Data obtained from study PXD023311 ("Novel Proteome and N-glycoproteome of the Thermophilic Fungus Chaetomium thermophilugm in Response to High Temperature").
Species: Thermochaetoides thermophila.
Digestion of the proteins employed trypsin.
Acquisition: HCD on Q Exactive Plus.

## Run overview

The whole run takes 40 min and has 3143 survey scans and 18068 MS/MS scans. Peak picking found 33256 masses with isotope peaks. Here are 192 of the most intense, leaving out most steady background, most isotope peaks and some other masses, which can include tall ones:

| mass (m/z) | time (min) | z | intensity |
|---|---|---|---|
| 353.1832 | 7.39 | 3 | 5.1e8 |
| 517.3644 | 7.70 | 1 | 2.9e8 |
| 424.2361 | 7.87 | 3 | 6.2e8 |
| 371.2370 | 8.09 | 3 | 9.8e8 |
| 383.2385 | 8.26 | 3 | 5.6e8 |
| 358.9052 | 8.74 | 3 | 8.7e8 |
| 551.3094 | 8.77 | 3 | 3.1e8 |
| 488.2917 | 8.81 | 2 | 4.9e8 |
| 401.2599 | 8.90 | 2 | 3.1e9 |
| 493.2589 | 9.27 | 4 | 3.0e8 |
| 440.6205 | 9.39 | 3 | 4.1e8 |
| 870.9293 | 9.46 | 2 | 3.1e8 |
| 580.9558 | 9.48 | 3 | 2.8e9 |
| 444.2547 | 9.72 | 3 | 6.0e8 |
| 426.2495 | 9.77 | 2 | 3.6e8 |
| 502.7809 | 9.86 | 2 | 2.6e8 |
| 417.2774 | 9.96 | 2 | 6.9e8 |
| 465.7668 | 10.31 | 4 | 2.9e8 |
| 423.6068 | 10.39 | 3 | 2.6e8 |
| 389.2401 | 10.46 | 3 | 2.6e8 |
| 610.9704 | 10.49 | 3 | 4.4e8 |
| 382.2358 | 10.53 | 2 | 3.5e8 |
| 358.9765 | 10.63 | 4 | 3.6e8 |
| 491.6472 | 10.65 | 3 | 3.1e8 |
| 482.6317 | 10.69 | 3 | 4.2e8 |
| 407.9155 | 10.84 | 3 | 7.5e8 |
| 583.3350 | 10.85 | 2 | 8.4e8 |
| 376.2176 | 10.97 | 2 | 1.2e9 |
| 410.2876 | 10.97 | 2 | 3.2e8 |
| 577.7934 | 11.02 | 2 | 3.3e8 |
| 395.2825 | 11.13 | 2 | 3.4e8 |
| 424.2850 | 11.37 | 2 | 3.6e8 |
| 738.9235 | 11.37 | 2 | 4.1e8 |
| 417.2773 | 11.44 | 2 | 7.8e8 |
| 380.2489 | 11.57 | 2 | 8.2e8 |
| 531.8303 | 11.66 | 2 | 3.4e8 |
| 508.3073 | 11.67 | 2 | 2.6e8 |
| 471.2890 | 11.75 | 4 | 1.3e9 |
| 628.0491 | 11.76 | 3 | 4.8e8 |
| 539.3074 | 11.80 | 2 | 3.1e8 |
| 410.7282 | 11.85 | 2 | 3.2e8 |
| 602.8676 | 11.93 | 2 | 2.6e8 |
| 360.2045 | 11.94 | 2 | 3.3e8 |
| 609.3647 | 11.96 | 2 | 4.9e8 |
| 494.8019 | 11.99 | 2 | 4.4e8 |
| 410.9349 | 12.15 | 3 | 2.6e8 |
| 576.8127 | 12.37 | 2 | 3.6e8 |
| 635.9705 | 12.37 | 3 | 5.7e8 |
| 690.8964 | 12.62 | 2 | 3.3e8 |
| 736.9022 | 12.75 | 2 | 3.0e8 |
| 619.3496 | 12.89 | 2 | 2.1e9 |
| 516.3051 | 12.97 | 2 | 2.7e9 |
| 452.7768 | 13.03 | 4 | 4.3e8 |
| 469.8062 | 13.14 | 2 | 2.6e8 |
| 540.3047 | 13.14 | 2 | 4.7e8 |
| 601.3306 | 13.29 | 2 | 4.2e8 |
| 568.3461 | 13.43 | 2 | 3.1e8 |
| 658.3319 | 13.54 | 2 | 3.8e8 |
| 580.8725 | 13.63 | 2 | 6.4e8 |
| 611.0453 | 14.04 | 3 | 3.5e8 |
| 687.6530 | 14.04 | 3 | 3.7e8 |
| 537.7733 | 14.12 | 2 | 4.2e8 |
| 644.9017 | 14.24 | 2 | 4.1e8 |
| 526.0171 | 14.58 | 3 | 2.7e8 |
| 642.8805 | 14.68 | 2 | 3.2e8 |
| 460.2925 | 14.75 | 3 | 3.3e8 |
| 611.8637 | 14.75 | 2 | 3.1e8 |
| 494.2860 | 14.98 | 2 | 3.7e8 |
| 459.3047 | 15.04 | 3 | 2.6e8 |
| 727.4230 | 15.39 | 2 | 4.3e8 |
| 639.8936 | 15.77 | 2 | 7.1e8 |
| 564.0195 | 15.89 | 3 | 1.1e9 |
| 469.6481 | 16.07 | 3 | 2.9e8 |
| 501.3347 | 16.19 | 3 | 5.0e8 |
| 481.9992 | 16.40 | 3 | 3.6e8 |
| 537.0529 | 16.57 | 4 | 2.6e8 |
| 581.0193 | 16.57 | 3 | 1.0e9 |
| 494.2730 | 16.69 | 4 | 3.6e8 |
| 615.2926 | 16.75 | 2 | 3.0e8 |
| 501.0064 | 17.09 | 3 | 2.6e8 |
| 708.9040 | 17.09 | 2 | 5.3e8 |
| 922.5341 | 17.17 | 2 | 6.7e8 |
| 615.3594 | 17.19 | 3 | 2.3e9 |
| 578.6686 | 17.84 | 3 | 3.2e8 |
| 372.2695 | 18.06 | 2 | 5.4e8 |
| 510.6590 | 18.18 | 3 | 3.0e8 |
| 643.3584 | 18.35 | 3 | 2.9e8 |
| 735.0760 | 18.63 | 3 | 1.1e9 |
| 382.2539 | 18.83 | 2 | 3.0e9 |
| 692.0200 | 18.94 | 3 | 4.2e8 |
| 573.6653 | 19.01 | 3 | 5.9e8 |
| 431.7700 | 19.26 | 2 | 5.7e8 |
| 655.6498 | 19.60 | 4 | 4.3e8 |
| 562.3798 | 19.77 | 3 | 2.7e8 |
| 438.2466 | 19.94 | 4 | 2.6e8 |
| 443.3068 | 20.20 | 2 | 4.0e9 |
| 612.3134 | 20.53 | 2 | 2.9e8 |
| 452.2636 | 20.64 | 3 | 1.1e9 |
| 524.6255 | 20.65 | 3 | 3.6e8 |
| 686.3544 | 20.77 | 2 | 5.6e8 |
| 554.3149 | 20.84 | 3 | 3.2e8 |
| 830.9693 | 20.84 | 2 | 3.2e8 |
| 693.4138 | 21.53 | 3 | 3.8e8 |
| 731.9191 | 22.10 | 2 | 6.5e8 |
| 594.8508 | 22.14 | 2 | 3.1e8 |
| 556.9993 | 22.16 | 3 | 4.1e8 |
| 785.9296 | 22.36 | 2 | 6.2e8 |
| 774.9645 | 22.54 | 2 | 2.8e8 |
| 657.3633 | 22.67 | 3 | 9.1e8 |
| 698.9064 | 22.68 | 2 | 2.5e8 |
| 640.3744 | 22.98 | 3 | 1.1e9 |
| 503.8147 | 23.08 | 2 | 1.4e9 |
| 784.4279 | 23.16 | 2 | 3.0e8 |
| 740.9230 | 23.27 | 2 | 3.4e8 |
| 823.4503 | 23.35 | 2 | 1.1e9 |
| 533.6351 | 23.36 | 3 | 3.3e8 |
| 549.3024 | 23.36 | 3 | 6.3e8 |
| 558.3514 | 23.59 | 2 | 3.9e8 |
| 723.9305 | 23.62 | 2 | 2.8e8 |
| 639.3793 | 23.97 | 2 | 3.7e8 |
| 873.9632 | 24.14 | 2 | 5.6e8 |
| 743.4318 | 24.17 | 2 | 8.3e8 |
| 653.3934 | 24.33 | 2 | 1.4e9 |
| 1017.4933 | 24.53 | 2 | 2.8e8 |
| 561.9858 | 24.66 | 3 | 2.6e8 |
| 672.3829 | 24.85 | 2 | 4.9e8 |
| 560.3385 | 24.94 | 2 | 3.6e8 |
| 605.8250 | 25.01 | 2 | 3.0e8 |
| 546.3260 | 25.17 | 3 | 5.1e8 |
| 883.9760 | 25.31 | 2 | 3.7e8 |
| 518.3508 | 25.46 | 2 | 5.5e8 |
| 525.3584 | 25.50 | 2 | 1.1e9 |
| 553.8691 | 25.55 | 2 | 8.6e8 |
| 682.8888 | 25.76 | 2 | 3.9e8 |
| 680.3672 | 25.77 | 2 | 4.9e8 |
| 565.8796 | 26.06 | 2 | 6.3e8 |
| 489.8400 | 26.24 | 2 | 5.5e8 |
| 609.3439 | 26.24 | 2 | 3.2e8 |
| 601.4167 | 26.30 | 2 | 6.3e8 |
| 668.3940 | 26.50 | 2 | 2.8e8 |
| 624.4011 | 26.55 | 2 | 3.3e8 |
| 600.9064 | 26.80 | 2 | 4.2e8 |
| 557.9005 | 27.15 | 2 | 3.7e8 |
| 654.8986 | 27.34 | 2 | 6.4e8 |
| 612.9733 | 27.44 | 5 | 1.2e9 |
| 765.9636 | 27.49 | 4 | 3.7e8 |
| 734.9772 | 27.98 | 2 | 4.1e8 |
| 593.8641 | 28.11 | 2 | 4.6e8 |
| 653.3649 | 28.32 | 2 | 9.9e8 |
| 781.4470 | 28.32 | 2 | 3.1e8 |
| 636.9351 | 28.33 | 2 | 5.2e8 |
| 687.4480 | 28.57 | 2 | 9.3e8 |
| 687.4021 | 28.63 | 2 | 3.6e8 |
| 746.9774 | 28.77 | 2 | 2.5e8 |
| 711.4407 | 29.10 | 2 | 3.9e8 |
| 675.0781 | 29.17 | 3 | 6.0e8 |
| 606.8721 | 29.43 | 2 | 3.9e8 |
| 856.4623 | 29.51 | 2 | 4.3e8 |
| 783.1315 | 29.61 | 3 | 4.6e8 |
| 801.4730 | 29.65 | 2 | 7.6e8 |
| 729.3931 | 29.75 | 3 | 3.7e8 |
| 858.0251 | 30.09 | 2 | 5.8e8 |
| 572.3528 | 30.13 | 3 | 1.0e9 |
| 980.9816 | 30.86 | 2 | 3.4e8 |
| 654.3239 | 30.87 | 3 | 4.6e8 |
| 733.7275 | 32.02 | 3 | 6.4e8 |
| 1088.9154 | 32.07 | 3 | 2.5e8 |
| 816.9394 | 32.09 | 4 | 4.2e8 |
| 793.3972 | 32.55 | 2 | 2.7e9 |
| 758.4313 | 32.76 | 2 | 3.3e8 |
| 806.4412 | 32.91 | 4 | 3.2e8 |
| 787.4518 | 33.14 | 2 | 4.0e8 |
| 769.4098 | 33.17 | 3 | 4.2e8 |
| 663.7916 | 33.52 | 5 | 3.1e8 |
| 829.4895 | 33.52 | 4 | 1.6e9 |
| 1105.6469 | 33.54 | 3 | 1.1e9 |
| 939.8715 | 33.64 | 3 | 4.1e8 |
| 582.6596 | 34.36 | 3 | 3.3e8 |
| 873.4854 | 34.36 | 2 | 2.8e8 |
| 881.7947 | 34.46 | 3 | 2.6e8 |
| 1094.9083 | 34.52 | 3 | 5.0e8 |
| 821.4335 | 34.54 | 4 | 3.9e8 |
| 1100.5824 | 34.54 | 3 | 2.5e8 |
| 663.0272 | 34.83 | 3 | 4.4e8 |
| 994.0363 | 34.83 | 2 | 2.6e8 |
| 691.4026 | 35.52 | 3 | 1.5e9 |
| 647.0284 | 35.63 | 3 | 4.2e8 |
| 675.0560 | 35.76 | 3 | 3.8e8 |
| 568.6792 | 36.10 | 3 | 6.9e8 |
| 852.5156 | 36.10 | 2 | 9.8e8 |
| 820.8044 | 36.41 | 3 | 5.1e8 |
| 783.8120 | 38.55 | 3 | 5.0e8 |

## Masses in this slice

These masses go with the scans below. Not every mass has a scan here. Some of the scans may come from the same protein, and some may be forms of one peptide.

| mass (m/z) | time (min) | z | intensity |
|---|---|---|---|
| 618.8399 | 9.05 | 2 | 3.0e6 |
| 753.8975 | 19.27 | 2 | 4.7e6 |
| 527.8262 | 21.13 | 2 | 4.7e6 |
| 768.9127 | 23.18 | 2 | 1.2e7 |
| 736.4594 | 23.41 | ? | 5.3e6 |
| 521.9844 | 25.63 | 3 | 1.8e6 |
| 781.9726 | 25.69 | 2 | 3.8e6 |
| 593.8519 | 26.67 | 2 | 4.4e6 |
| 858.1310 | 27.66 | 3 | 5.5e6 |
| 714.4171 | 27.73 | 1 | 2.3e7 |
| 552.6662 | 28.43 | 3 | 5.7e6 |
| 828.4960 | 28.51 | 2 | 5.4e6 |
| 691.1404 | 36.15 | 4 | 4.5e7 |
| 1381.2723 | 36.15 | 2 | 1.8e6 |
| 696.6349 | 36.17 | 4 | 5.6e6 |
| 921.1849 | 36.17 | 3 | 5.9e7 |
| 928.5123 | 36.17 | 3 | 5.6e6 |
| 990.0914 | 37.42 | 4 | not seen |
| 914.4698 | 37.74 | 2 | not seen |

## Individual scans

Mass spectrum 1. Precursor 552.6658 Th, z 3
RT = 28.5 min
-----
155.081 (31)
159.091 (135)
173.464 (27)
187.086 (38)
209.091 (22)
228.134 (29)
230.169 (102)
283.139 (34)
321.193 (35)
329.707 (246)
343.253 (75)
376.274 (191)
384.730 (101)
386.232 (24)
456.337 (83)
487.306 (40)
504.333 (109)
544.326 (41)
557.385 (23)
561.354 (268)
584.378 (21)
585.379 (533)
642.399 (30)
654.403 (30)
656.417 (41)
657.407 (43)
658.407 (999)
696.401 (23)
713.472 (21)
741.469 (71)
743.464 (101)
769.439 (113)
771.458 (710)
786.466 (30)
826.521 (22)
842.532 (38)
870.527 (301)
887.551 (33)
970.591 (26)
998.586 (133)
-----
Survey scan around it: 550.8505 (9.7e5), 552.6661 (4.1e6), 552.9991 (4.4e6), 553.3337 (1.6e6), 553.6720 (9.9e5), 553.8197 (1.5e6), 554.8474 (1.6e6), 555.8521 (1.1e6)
Peak annotations: 376.27 -> y1 +K[+229.1629]; 504.33 -> y2 +Q; 561.35 -> y3 +G; 658.41 -> y4 +P; 329.71 -> y4^2+; 786.47 -> y5 +Q; 343.25 -> b1 +[+229.1629]-L; 456.34 -> b2 +I; 585.38 -> b3 +E; 771.46 -> b4 +W; 870.53 -> b5 +V; 998.59 -> b6 +Q; 487.31 -> y2-NH3; 544.33 -> y3-NH3; 321.19 -> y4-NH3^2+; 769.44 -> y5-NH3; 557.39 -> a3; 743.46 -> a4; 842.53 -> a5; 970.59 -> a6; 155.08 -> internal-PG; 228.13 -> internal-VQ; 283.14 -> internal-QPG; 159.09 -> Imm-W; 230.17 -> cleaved tag
Top hit: [+229.1629]-LIEWVQPGQK[+229.1629] - 99%
Source protein: AB hydrolase-1 domain-containing protein (CTHT_0018080, G0S2Q4, Chaetomium thermophilum)

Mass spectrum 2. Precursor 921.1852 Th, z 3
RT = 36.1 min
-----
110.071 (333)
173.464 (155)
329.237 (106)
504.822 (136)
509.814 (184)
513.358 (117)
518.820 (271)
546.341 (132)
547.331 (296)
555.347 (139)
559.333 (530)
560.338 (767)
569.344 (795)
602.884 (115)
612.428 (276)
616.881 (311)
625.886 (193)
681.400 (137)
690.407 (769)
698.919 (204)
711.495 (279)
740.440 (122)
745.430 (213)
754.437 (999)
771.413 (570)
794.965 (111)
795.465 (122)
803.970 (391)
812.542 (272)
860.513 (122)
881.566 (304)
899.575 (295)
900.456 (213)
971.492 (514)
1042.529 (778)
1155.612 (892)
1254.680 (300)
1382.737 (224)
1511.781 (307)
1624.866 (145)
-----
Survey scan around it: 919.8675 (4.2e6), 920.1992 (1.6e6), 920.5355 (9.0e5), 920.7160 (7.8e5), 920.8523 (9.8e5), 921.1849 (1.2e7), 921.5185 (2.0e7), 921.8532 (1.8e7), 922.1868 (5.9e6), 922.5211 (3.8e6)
Peak annotations: 559.33 -> y4; 771.41 -> y6 +PD; 900.46 -> y7 +E; 971.49 -> y8 +A; 1042.53 -> y9 +A; 1155.61 -> y10 +L; 1254.68 -> y11 +V; 1382.74 -> y12 +Q; 1511.78 -> y13 +E; 1624.87 -> y14 +I; 329.24 -> b1 +[+229.1629]-V; 513.36 -> b3 +LA; 612.43 -> b4 +V; 711.50 -> b5 +V; 812.54 -> b6 +T; 899.58 -> b7 +S; 518.82 -> b8^2+ +H; 569.34 -> b9^2+ +T; 625.89 -> b10^2+ +I; 690.41 -> b11^2+ +E; 754.44 -> b12^2+ +Q; 803.97 -> b13^2+ +V; 860.51 -> b14^2+ +L; 881.57 -> b7-H2O; 509.81 -> b8-H2O^2+; 560.34 -> b9-H2O^2+; 616.88 -> b10-H2O^2+; 681.40 -> b11-H2O^2+; 745.43 -> b12-H2O^2+; 794.97 -> b13-H2O^2+; 110.07 -> Imm-H; 795.47 -> b13-H2O^2+ M+1
Top hit: [+229.1629]-VLAVVTSHTIEQVLAAEPDWVVR - 99%
Source protein: Dl-glycerol-3-phosphatase-like protein (CTHT_0059930, G0SEW4, Chaetomium thermophilum)

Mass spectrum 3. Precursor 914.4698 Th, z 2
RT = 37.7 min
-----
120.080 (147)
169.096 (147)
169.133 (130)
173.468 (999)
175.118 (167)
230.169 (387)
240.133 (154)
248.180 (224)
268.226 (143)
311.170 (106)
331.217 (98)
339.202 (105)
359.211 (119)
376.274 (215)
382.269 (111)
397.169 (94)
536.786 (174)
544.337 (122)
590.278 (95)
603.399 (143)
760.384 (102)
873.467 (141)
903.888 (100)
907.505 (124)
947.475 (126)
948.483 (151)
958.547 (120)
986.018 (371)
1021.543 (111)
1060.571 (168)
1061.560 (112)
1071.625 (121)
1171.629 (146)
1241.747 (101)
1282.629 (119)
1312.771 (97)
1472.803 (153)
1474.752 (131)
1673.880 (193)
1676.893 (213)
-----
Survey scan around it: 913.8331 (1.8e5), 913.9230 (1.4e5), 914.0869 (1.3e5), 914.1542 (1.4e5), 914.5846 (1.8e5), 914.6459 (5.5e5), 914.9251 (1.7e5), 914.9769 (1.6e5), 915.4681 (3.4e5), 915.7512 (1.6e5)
Peak annotations: no assignments
Top hit: not identified

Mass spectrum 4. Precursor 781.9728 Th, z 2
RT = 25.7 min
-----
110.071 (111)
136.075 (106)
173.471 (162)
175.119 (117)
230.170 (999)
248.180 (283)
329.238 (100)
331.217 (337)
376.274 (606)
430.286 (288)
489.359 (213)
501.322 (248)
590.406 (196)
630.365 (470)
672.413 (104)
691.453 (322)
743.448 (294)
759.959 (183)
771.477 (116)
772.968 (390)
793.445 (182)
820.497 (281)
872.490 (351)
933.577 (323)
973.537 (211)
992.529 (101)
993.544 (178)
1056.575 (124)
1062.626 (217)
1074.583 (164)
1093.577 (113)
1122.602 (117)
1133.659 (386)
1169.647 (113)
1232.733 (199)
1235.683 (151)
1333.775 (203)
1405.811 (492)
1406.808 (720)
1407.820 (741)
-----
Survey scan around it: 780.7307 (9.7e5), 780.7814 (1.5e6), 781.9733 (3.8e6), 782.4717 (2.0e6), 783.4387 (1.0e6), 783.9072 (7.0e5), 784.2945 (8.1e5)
Peak annotations: 376.27 -> y1 +K[+229.1629]; 489.36 -> y2 +L; 590.41 -> y3 +T; 691.45 -> y4 +T; 820.50 -> y5 +E; 933.58 -> y6 +L; 1062.63 -> y7 +E; 1133.66 -> y8 +A; 1232.73 -> y9 +V; 331.22 -> b1 +[+229.1629]-T; 430.29 -> b2 +V; 501.32 -> b3 +A; 630.37 -> b4 +E; 743.45 -> b5 +L; 872.49 -> b6 +E; 973.54 -> b7 +T; 1074.58 -> b8 +T; 1056.58 -> b8-H2O; 772.97 -> p-H2O^2+; 230.17 -> cleaved tag
Top hit: [+229.1629]-TVAELETTLK[+229.1629] - 99%
Source protein: Structural maintenance of chromosomes protein (CTHT_0033000, G0S5H7, Chaetomium thermophilum)

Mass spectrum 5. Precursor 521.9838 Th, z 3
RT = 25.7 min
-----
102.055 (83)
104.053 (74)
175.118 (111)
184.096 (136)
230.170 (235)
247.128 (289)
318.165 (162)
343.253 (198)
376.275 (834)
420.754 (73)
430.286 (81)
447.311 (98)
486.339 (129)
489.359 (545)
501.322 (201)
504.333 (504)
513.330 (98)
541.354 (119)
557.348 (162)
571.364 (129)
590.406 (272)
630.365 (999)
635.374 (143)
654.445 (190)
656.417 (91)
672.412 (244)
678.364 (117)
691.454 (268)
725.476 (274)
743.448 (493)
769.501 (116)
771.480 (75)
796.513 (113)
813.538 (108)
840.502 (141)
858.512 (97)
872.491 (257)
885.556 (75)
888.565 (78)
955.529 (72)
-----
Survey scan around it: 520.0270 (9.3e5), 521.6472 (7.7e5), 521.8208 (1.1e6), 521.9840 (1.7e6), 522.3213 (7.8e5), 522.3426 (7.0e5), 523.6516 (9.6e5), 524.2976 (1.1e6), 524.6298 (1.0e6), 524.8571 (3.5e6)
Peak annotations: 376.28 -> y1 +K[+229.1629]; 489.36 -> y2 +L; 590.41 -> y3 +T; 691.45 -> y4 +T; 430.29 -> b2 +[+229.1629]-TV; 501.32 -> b3 +A; 630.37 -> b4 +E; 743.45 -> b5 +L; 872.49 -> b6 +E; 955.53 -> b7-H2O; 102.06 -> Imm-E; 230.17 -> cleaved tag
Top hit: [+229.1629]-TVAELETTLK[+229.1629] selected as M+1 - 99%
Source protein: Structural maintenance of chromosomes protein (CTHT_0033000, G0S5H7, Chaetomium thermophilum)

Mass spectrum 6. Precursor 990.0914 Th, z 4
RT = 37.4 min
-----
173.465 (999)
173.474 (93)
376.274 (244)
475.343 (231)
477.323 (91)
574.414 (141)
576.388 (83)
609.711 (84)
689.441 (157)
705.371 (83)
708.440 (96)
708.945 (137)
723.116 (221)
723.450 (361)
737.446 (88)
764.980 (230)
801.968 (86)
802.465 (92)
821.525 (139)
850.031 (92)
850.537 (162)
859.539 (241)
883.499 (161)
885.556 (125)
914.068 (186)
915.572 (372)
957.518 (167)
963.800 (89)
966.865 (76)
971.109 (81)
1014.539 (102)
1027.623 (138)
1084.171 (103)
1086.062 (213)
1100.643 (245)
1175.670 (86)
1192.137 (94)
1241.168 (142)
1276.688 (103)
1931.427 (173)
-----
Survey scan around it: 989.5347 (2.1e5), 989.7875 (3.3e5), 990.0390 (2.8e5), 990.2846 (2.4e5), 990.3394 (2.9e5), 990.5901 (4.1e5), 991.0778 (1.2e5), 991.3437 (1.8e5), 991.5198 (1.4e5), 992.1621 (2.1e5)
Peak annotations: no assignments
Top hit: no peptide assigned

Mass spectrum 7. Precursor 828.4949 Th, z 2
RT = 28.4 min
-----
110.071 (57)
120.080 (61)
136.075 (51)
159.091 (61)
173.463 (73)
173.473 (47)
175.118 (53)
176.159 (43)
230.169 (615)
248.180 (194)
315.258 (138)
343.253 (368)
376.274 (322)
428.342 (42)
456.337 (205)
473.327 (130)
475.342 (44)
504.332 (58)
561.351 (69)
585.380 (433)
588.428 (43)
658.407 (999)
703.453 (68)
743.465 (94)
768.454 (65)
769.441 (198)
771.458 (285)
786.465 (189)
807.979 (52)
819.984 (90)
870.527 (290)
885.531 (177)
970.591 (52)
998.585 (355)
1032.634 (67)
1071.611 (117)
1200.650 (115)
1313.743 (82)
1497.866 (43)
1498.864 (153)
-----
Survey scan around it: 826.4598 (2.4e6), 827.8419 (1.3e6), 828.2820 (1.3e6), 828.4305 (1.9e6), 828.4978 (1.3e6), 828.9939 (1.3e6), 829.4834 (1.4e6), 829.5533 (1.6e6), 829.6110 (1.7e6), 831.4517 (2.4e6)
The same neutral mass as scan 1, at another charge and at about the same time. Recurring here: scan 1's b4, b5, b6, y1, y2, y3, y4 and y5.
Peak annotations: 376.27 -> y1 +K[+229.1629]; 504.33 -> y2 +Q; 561.35 -> y3 +G; 658.41 -> y4 +P; 786.47 -> y5 +Q; 885.53 -> y6 +V; 1071.61 -> y7 +W; 1200.65 -> y8 +E; 1313.74 -> y9 +I; 343.25 -> b1 +[+229.1629]-L; 456.34 -> b2 +I; 585.38 -> b3 +E; 771.46 -> b4 +W; 870.53 -> b5 +V; 998.59 -> b6 +Q; 769.44 -> y5-NH3; 315.26 -> a1; 428.34 -> a2; 743.47 -> a4; 970.59 -> a6; 819.98 -> p-NH3^2+; 159.09 -> Imm-W; 230.17 -> cleaved tag
Top hit: [+229.1629]-LIEWVQPGQK[+229.1629] - 99%
Source protein: AB hydrolase-1 domain-containing protein (CTHT_0018080, G0S2Q4, Chaetomium thermophilum)

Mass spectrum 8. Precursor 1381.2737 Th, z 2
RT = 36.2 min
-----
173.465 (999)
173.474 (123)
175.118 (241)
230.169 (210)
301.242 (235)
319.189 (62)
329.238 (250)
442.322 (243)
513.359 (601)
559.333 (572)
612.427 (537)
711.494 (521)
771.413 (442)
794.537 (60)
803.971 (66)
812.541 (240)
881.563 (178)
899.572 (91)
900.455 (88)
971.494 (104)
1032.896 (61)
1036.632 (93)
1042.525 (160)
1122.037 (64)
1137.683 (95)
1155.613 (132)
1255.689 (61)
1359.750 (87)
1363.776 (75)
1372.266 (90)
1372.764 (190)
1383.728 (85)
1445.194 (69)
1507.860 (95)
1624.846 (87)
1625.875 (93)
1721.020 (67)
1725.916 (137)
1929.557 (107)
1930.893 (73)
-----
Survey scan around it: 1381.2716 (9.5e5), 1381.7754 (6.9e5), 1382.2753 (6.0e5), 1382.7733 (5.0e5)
Same neutral mass as scan 2, at another charge and at about the same time. Recurring here: that scan's b7, b13^2+, y4, y6, y7, y8, y9 and y10.
Peak annotations: 175.12 -> y1 +R; 559.33 -> y4 +WVV; 771.41 -> y6 +PD; 900.46 -> y7 +E; 971.49 -> y8 +A; 1042.53 -> y9 +A; 1155.61 -> y10 +L; 1725.92 -> y15; 329.24 -> b1 +[+229.1629]-V; 442.32 -> b2 +L; 513.36 -> b3 +A; 612.43 -> b4 +V; 711.49 -> b5 +V; 812.54 -> b6 +T; 899.57 -> b7 +S; 1036.63 -> b8 +H; 1137.68 -> b9 +T; 1507.86 -> b12 +IEQ; 803.97 -> b13^2+ +V; 794.54 -> b6-H2O; 881.56 -> b7-H2O; 301.24 -> a1; 1372.27 -> p-H2O^2+; 1372.76 -> p-NH3^2+; 230.17 -> cleaved tag
Top hit: [+229.1629]-VLAVVTSHTIEQVLAAEPDWVVR - 99%
Source protein: Dl-glycerol-3-phosphatase-like protein (CTHT_0059930, G0SEW4, Chaetomium thermophilum)

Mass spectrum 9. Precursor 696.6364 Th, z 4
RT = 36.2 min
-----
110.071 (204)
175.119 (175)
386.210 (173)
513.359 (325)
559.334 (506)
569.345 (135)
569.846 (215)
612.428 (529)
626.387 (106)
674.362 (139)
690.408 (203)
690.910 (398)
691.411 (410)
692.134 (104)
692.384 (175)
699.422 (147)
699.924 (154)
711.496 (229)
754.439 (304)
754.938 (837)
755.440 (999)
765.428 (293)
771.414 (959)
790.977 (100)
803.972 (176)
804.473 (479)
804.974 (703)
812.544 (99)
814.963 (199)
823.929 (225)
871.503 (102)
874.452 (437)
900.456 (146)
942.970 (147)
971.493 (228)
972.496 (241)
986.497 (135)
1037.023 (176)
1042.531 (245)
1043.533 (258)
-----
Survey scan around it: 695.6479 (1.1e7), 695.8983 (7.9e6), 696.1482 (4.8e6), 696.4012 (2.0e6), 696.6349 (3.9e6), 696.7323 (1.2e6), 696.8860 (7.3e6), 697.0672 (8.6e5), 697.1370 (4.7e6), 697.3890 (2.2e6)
Relative to scan 2, the neutral mass is about 21.98 Da heavier. The peaks in common include scan 2's b5, b6, b9^2+, y4, y6, y7, y8 and y9. Moved by the same mass, divided by the ion's charge: that scan's b12^2+ to 765.43, b13^2+ to 814.96, b14^2+ to 871.50.
Peak annotations: 175.12 -> y1 +R; 559.33 -> y4 +WVV; 674.36 -> y5 +D; 771.41 -> y6 +P; 386.21 -> y6^2+; 900.46 -> y7 +E; 971.49 -> y8 +A; 1042.53 -> y9 +A; 823.93 -> y14^2+; 874.45 -> y15^2+ +T; 986.50 -> y17^2+ +SH; 1037.02 -> y18^2+ +T; 513.36 -> b3 +[+229.1629]-VLA; 612.43 -> b4 +V; 711.50 -> b5 +V; 812.54 -> b6 +T; 569.35 -> b9^2+ +SHT; 765.43 -> b12^2+ +IE[+21.9819]Q; 814.96 -> b13^2+ +V; 871.50 -> b14^2+ +L; 692.13 -> p-H2O^4+; 692.38 -> p-NH3^4+; 110.07 -> Imm-H; 972.50 -> y8 M+1; 1043.53 -> y9 M+1
Top hit: [+229.1629]-VLAVVTSHTIEQVLAAEPDWVVR plus a sodium ion in place of a proton (+21.982 Da), site not determined - 90%
Source protein: Dl-glycerol-3-phosphatase-like protein (CTHT_0059930, G0SEW4, Chaetomium thermophilum)

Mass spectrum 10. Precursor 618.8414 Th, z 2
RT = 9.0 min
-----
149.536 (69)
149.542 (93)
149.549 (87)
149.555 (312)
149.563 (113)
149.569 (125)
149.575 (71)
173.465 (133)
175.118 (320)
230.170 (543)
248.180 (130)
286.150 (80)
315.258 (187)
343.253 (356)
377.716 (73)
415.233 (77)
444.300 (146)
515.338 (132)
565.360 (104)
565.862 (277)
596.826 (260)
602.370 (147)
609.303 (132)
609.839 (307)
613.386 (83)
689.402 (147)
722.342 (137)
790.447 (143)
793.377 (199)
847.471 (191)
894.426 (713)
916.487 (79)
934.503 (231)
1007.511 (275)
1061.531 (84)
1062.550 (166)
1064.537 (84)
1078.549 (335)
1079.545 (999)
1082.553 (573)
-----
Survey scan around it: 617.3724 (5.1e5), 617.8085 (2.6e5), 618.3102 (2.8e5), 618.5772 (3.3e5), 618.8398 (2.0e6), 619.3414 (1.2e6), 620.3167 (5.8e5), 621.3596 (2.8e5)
Peak annotations: 175.12 -> y1 +R; 722.34 -> y7; 793.38 -> y8 +A; 894.43 -> y9 +T; 343.25 -> b1 +[+229.1629]-L; 444.30 -> b2 +T; 515.34 -> b3 +A; 602.37 -> b4 +S; 689.40 -> b5 +S; 790.45 -> b6 +T; 847.47 -> b7 +G; 934.50 -> b8 +S; 1062.55 -> b9 +Q; 286.15 -> y2-NH3; 916.49 -> b8-H2O; 315.26 -> a1; 609.84 -> p-H2O^2+; 230.17 -> cleaved tag
Top hit: [+229.1629]-LTASSTGSQR - 99%
Source protein: MoaB/Mog domain-containing protein (CTHT_0034580, G0S6E0, Chaetomium thermophilum)

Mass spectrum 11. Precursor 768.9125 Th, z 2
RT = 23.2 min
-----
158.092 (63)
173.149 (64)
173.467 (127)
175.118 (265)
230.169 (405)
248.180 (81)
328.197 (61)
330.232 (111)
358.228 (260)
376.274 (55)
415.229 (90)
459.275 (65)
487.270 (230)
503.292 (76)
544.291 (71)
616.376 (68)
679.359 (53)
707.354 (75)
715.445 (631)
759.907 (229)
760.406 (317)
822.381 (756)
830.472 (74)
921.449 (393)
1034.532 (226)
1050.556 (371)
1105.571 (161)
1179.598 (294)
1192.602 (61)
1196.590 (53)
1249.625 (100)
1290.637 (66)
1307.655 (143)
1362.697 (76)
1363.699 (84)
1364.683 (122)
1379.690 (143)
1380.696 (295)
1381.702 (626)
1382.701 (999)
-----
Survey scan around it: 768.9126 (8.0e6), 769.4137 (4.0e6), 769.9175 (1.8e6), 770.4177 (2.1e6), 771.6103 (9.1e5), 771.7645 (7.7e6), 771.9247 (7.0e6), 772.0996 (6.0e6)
Peak annotations: 175.12 -> y1 +R; 503.29 -> y5; 616.38 -> y6 +L; 715.45 -> y7 +V; 830.47 -> y8 +D; 1050.56 -> y10 +GY; 1179.60 -> y11 +E; 358.23 -> b1 +[+229.1629]-Q; 487.27 -> b2 +E; 544.29 -> b3 +G; 707.35 -> b4 +Y; 822.38 -> b5 +D; 921.45 -> b6 +V; 1034.53 -> b7 +L; 1105.57 -> b8 +A; 1192.60 -> b9 +S; 1249.63 -> b10 +G; 1362.70 -> b11 +L; 158.09 -> y1-NH3; 328.20 -> y3-NH3; 415.23 -> y4-NH3; 330.23 -> a1; 459.28 -> a2; 679.36 -> a4; 759.91 -> p-H2O^2+; 760.41 -> p-NH3^2+; 230.17 -> cleaved tag; 1363.70 -> b11 M+1
Top hit: [+229.1629]-QEGYDVLASGLR - 99%
Source protein: Cellobiose dehydrogenase-like protein (CTHT_0020370, G0S3B0, Chaetomium thermophilum)

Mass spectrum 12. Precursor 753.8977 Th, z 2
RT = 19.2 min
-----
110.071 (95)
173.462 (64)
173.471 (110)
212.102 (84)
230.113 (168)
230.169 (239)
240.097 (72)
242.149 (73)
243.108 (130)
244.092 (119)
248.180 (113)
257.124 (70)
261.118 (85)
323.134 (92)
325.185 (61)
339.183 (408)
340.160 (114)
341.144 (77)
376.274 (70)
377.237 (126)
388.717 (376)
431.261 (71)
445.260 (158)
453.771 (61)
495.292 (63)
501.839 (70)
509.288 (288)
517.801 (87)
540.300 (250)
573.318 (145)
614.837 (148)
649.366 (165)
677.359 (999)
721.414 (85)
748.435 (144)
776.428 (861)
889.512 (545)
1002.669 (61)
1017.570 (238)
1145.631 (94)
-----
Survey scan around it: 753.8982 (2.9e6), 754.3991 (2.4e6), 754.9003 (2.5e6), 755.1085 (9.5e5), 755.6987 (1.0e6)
Peak annotations: 261.12 -> y2 +QN; 377.24 -> b1 +[+229.1629]-F; 540.30 -> b2 +Y; 677.36 -> b3 +H; 776.43 -> b4 +V; 889.51 -> b5 +I; 445.26 -> b5^2+; 1017.57 -> b6 +Q; 509.29 -> b6^2+; 1145.63 -> b7 +Q; 573.32 -> b7^2+; 243.11 -> y2-H2O; 244.09 -> y2-NH3; 614.84 -> b8-H2O^2+; 649.37 -> a3; 748.44 -> a4; 212.10 -> internal-QT-H2O; 230.11 -> internal-QT; 242.15 -> internal-IQ; 257.12 -> internal-QQ; 110.07 -> Imm-H; 230.17 -> cleaved tag
Top hit: [+229.1629]-FYHVIQQTQN - 99%
Source protein: MEMO1 family protein (CTHT_0048080, G0SAX0, Chaetomium thermophilum)

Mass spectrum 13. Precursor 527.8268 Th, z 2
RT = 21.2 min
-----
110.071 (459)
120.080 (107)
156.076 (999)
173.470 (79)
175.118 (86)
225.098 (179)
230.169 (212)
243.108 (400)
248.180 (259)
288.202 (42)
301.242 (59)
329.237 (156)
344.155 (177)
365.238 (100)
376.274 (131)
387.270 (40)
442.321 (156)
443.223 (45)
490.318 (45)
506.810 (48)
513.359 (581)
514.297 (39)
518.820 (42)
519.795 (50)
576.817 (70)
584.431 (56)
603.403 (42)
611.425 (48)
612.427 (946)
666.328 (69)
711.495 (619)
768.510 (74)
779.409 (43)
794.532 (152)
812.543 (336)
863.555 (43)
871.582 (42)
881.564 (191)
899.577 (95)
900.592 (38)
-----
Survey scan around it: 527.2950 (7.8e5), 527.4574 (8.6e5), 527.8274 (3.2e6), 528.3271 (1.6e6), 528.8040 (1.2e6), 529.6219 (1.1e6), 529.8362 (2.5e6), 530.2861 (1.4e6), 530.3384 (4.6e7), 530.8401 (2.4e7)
Relative to scan 8, the neutral mass is about 1706.89 Da lighter. Shared peaks include that scan's b1, b2, b3, b4, b5, b6 and b7.
Peak annotations: 156.08 -> y1 +H; 243.11 -> y2 +S; 344.16 -> y3 +T; 443.22 -> y4 +V; 329.24 -> b1 +[+229.1629]-V; 442.32 -> b2 +L; 513.36 -> b3 +A; 612.43 -> b4 +V; 711.50 -> b5 +V; 812.54 -> b6 +T; 899.58 -> b7 +S; 225.10 -> y2-H2O; 794.53 -> b6-H2O; 881.56 -> b7-H2O; 301.24 -> a1; 584.43 -> a4; 871.58 -> a7; 518.82 -> p-H2O^2+; 110.07 -> Imm-H; 230.17 -> cleaved tag
Top hit: [+229.1629]-VLAVVTSH - 99%
Source protein: Dl-glycerol-3-phosphatase-like protein (CTHT_0059930, G0SEW4, Chaetomium thermophilum)

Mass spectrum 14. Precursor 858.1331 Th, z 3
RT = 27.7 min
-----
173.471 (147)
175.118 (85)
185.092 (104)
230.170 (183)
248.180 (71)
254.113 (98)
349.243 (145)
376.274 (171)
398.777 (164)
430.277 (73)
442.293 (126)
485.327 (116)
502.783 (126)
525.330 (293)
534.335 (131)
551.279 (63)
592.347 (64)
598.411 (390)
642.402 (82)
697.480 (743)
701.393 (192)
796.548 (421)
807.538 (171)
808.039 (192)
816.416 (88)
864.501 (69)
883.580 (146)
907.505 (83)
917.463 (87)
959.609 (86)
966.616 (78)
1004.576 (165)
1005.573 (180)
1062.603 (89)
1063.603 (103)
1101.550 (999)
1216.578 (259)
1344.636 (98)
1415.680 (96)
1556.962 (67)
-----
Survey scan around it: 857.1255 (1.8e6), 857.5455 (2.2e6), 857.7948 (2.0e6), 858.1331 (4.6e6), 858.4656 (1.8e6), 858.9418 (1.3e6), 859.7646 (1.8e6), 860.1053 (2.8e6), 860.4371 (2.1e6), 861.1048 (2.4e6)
Peak annotations: 175.12 -> y1 +R; 430.28 -> y4 +AAL; 701.39 -> y7 +AAE; 816.42 -> y8 +D; 917.46 -> y9 +T; 1101.55 -> y11 +PS; 551.28 -> y11^2+; 1216.58 -> y12 +D; 1344.64 -> y13 +Q; 1415.68 -> y14 +A; 485.33 -> b3 +[+229.1629]-AAI; 598.41 -> b4 +L; 697.48 -> b5 +V; 796.55 -> b6 +V; 883.58 -> b7 +S; 966.62 -> b8-H2O; 185.09 -> internal-PS; 230.17 -> cleaved tag
Top hit: [+229.1629]-AAILVVSTTAAQDPSTDAAEAALR selected as M+1 - 99%
Source protein: MoaB/Mog domain-containing protein (CTHT_0034580, G0S6E0, Chaetomium thermophilum)

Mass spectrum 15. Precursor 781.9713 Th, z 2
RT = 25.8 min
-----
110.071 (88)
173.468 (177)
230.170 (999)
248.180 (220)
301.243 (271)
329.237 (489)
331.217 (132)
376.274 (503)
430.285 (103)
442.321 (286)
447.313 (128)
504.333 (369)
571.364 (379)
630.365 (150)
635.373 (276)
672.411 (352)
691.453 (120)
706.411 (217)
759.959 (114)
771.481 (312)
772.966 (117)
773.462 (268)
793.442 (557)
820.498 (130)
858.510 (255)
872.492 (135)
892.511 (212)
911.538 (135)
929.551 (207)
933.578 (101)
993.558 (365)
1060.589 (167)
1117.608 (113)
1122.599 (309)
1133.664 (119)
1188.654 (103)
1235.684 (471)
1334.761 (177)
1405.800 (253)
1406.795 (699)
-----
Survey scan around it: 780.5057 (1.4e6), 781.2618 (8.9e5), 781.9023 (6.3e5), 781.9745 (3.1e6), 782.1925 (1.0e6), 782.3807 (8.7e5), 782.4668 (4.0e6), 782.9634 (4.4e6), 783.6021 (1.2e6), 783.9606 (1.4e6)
Same precursor as scan 4 and at about the same time. The peaks in common include that scan's b2, b4, b6, y1, y4, y5, y6 and y8.
Peak annotations: 376.27 -> y1 +K[+229.1629]; 691.45 -> y4 +TTL; 820.50 -> y5 +E; 933.58 -> y6 +L; 1133.66 -> y8 +AE; 331.22 -> b1 +[+229.1629]-T; 430.29 -> b2 +V; 630.37 -> b4 +AE; 872.49 -> b6 +LE; 772.97 -> p-H2O^2+; 773.46 -> p-NH3^2+; 230.17 -> cleaved tag
Top hit: [+229.1629]-TVAELETTLK[+229.1629] - 99%
Source protein: Structural maintenance of chromosomes protein (CTHT_0033000, G0S5H7, Chaetomium thermophilum)

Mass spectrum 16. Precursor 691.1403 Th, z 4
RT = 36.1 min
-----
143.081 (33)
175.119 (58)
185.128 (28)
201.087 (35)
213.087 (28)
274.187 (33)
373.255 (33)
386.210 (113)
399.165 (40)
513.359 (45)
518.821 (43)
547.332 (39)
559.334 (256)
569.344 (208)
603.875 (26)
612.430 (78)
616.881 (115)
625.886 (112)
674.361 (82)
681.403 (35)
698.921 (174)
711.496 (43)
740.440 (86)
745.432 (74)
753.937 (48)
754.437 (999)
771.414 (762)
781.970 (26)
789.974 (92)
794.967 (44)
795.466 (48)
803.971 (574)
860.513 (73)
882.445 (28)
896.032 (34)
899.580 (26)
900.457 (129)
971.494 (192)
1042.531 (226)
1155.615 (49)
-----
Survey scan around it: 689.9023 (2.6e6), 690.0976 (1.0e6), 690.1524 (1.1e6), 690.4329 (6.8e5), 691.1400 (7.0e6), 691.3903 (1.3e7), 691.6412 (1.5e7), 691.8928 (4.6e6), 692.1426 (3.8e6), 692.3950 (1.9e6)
The same neutral mass as scan 8, at another charge and at about the same time. Shared peaks include that scan's b13^2+, y1, y4, y6, y7, y8, y9 and y10.
Peak annotations: 175.12 -> y1 +R; 274.19 -> y2 +V; 373.26 -> y3 +V; 559.33 -> y4 +W; 674.36 -> y5 +D; 771.41 -> y6 +P; 386.21 -> y6^2+; 900.46 -> y7 +E; 971.49 -> y8 +A; 1042.53 -> y9 +A; 1155.62 -> y10 +L; 513.36 -> b3 +[+229.1629]-VLA; 612.43 -> b4 +V; 711.50 -> b5 +V; 899.58 -> b7 +TS; 518.82 -> b8^2+ +H; 569.34 -> b9^2+ +T; 625.89 -> b10^2+ +I; 754.44 -> b12^2+ +EQ; 803.97 -> b13^2+ +V; 860.51 -> b14^2+ +L; 896.03 -> b15^2+ +A; 882.45 -> y7-H2O; 616.88 -> b10-H2O^2+; 681.40 -> b11-H2O^2+; 745.43 -> b12-H2O^2+; 794.97 -> b13-H2O^2+; 143.08 -> internal-AA; 185.13 -> internal-LA; 201.09 -> internal-AE; 213.09 -> internal-PD; 399.17 -> internal-PDW; 795.47 -> b13-H2O^2+ M+1
Top hit: [+229.1629]-VLAVVTSHTIEQVLAAEPDWVVR - 99%
Source protein: Dl-glycerol-3-phosphatase-like protein (CTHT_0059930, G0SEW4, Chaetomium thermophilum)

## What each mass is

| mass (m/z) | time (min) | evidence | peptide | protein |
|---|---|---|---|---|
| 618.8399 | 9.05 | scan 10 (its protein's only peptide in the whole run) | [+229.1629]-LTASSTGSQR | MoaB/Mog domain-containing protein (G0S6E0) (rests on one peptide) |
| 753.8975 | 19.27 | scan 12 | [+229.1629]-FYHVIQQTQN | MEMO1 family protein (G0SAX0) |
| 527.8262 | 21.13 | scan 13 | [+229.1629]-VLAVVTSH | Dl-glycerol-3-phosphatase-like protein (G0SEW4) |
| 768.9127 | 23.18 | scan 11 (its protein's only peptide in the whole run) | [+229.1629]-QEGYDVLASGLR | Cellobiose dehydrogenase-like protein (G0S3B0) (rests on one peptide) |
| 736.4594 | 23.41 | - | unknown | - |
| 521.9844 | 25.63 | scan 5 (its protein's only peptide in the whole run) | [+229.1629]-TVAELETTLK[+229.1629] selected as M+1 | Structural maintenance of chromosomes protein (G0S5H7) (rests on one peptide) |
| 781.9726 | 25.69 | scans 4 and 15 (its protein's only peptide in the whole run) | [+229.1629]-TVAELETTLK[+229.1629] | Structural maintenance of chromosomes protein (G0S5H7) (rests on one peptide) |
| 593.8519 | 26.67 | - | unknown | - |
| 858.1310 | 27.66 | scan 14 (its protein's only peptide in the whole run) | [+229.1629]-AAILVVSTTAAQDPSTDAAEAALR selected as M+1 | MoaB/Mog domain-containing protein (G0S6E0) (rests on one peptide) |
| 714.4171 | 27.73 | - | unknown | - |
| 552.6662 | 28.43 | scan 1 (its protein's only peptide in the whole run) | [+229.1629]-LIEWVQPGQK[+229.1629] | AB hydrolase-1 domain-containing protein (G0S2Q4) (rests on one peptide) |
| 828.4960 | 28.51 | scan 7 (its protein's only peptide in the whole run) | [+229.1629]-LIEWVQPGQK[+229.1629] | AB hydrolase-1 domain-containing protein (G0S2Q4) (rests on one peptide) |
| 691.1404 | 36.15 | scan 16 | [+229.1629]-VLAVVTSHTIEQVLAAEPDWVVR | Dl-glycerol-3-phosphatase-like protein (G0SEW4) |
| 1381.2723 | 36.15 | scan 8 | [+229.1629]-VLAVVTSHTIEQVLAAEPDWVVR | Dl-glycerol-3-phosphatase-like protein (G0SEW4) |
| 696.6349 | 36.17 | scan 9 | [+229.1629]-VLAVVTSHTIEQVLAAEPDWVVR plus a sodium ion in place of a proton (+21.982 Da), site not determined | Dl-glycerol-3-phosphatase-like protein (G0SEW4) |
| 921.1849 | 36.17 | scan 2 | [+229.1629]-VLAVVTSHTIEQVLAAEPDWVVR | Dl-glycerol-3-phosphatase-like protein (G0SEW4) |
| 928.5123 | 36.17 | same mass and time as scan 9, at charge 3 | [+229.1629]-VLAVVTSHTIEQVLAAEPDWVVR and a sodium ion in place of a proton (+21.982 Da), position not fixed by the fragments | Dl-glycerol-3-phosphatase-like protein (G0SEW4) |
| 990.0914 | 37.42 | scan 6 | unknown | - |
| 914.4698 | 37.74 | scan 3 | unknown | - |

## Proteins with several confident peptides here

- Scans 2, 8, 9, 13 and 16: 2 peptides of Dl-glycerol-3-phosphatase-like protein (CTHT_0059930, G0SEW4, Chaetomium thermophilum). These scans cover residues 192-214 of its 253 residues.
- Scans 10 and 14: 2 peptides of MoaB/Mog domain-containing protein (CTHT_0034580, G0S6E0, Chaetomium thermophilum). These scans cover residues 11-34 and 642-651 of its 693 residues.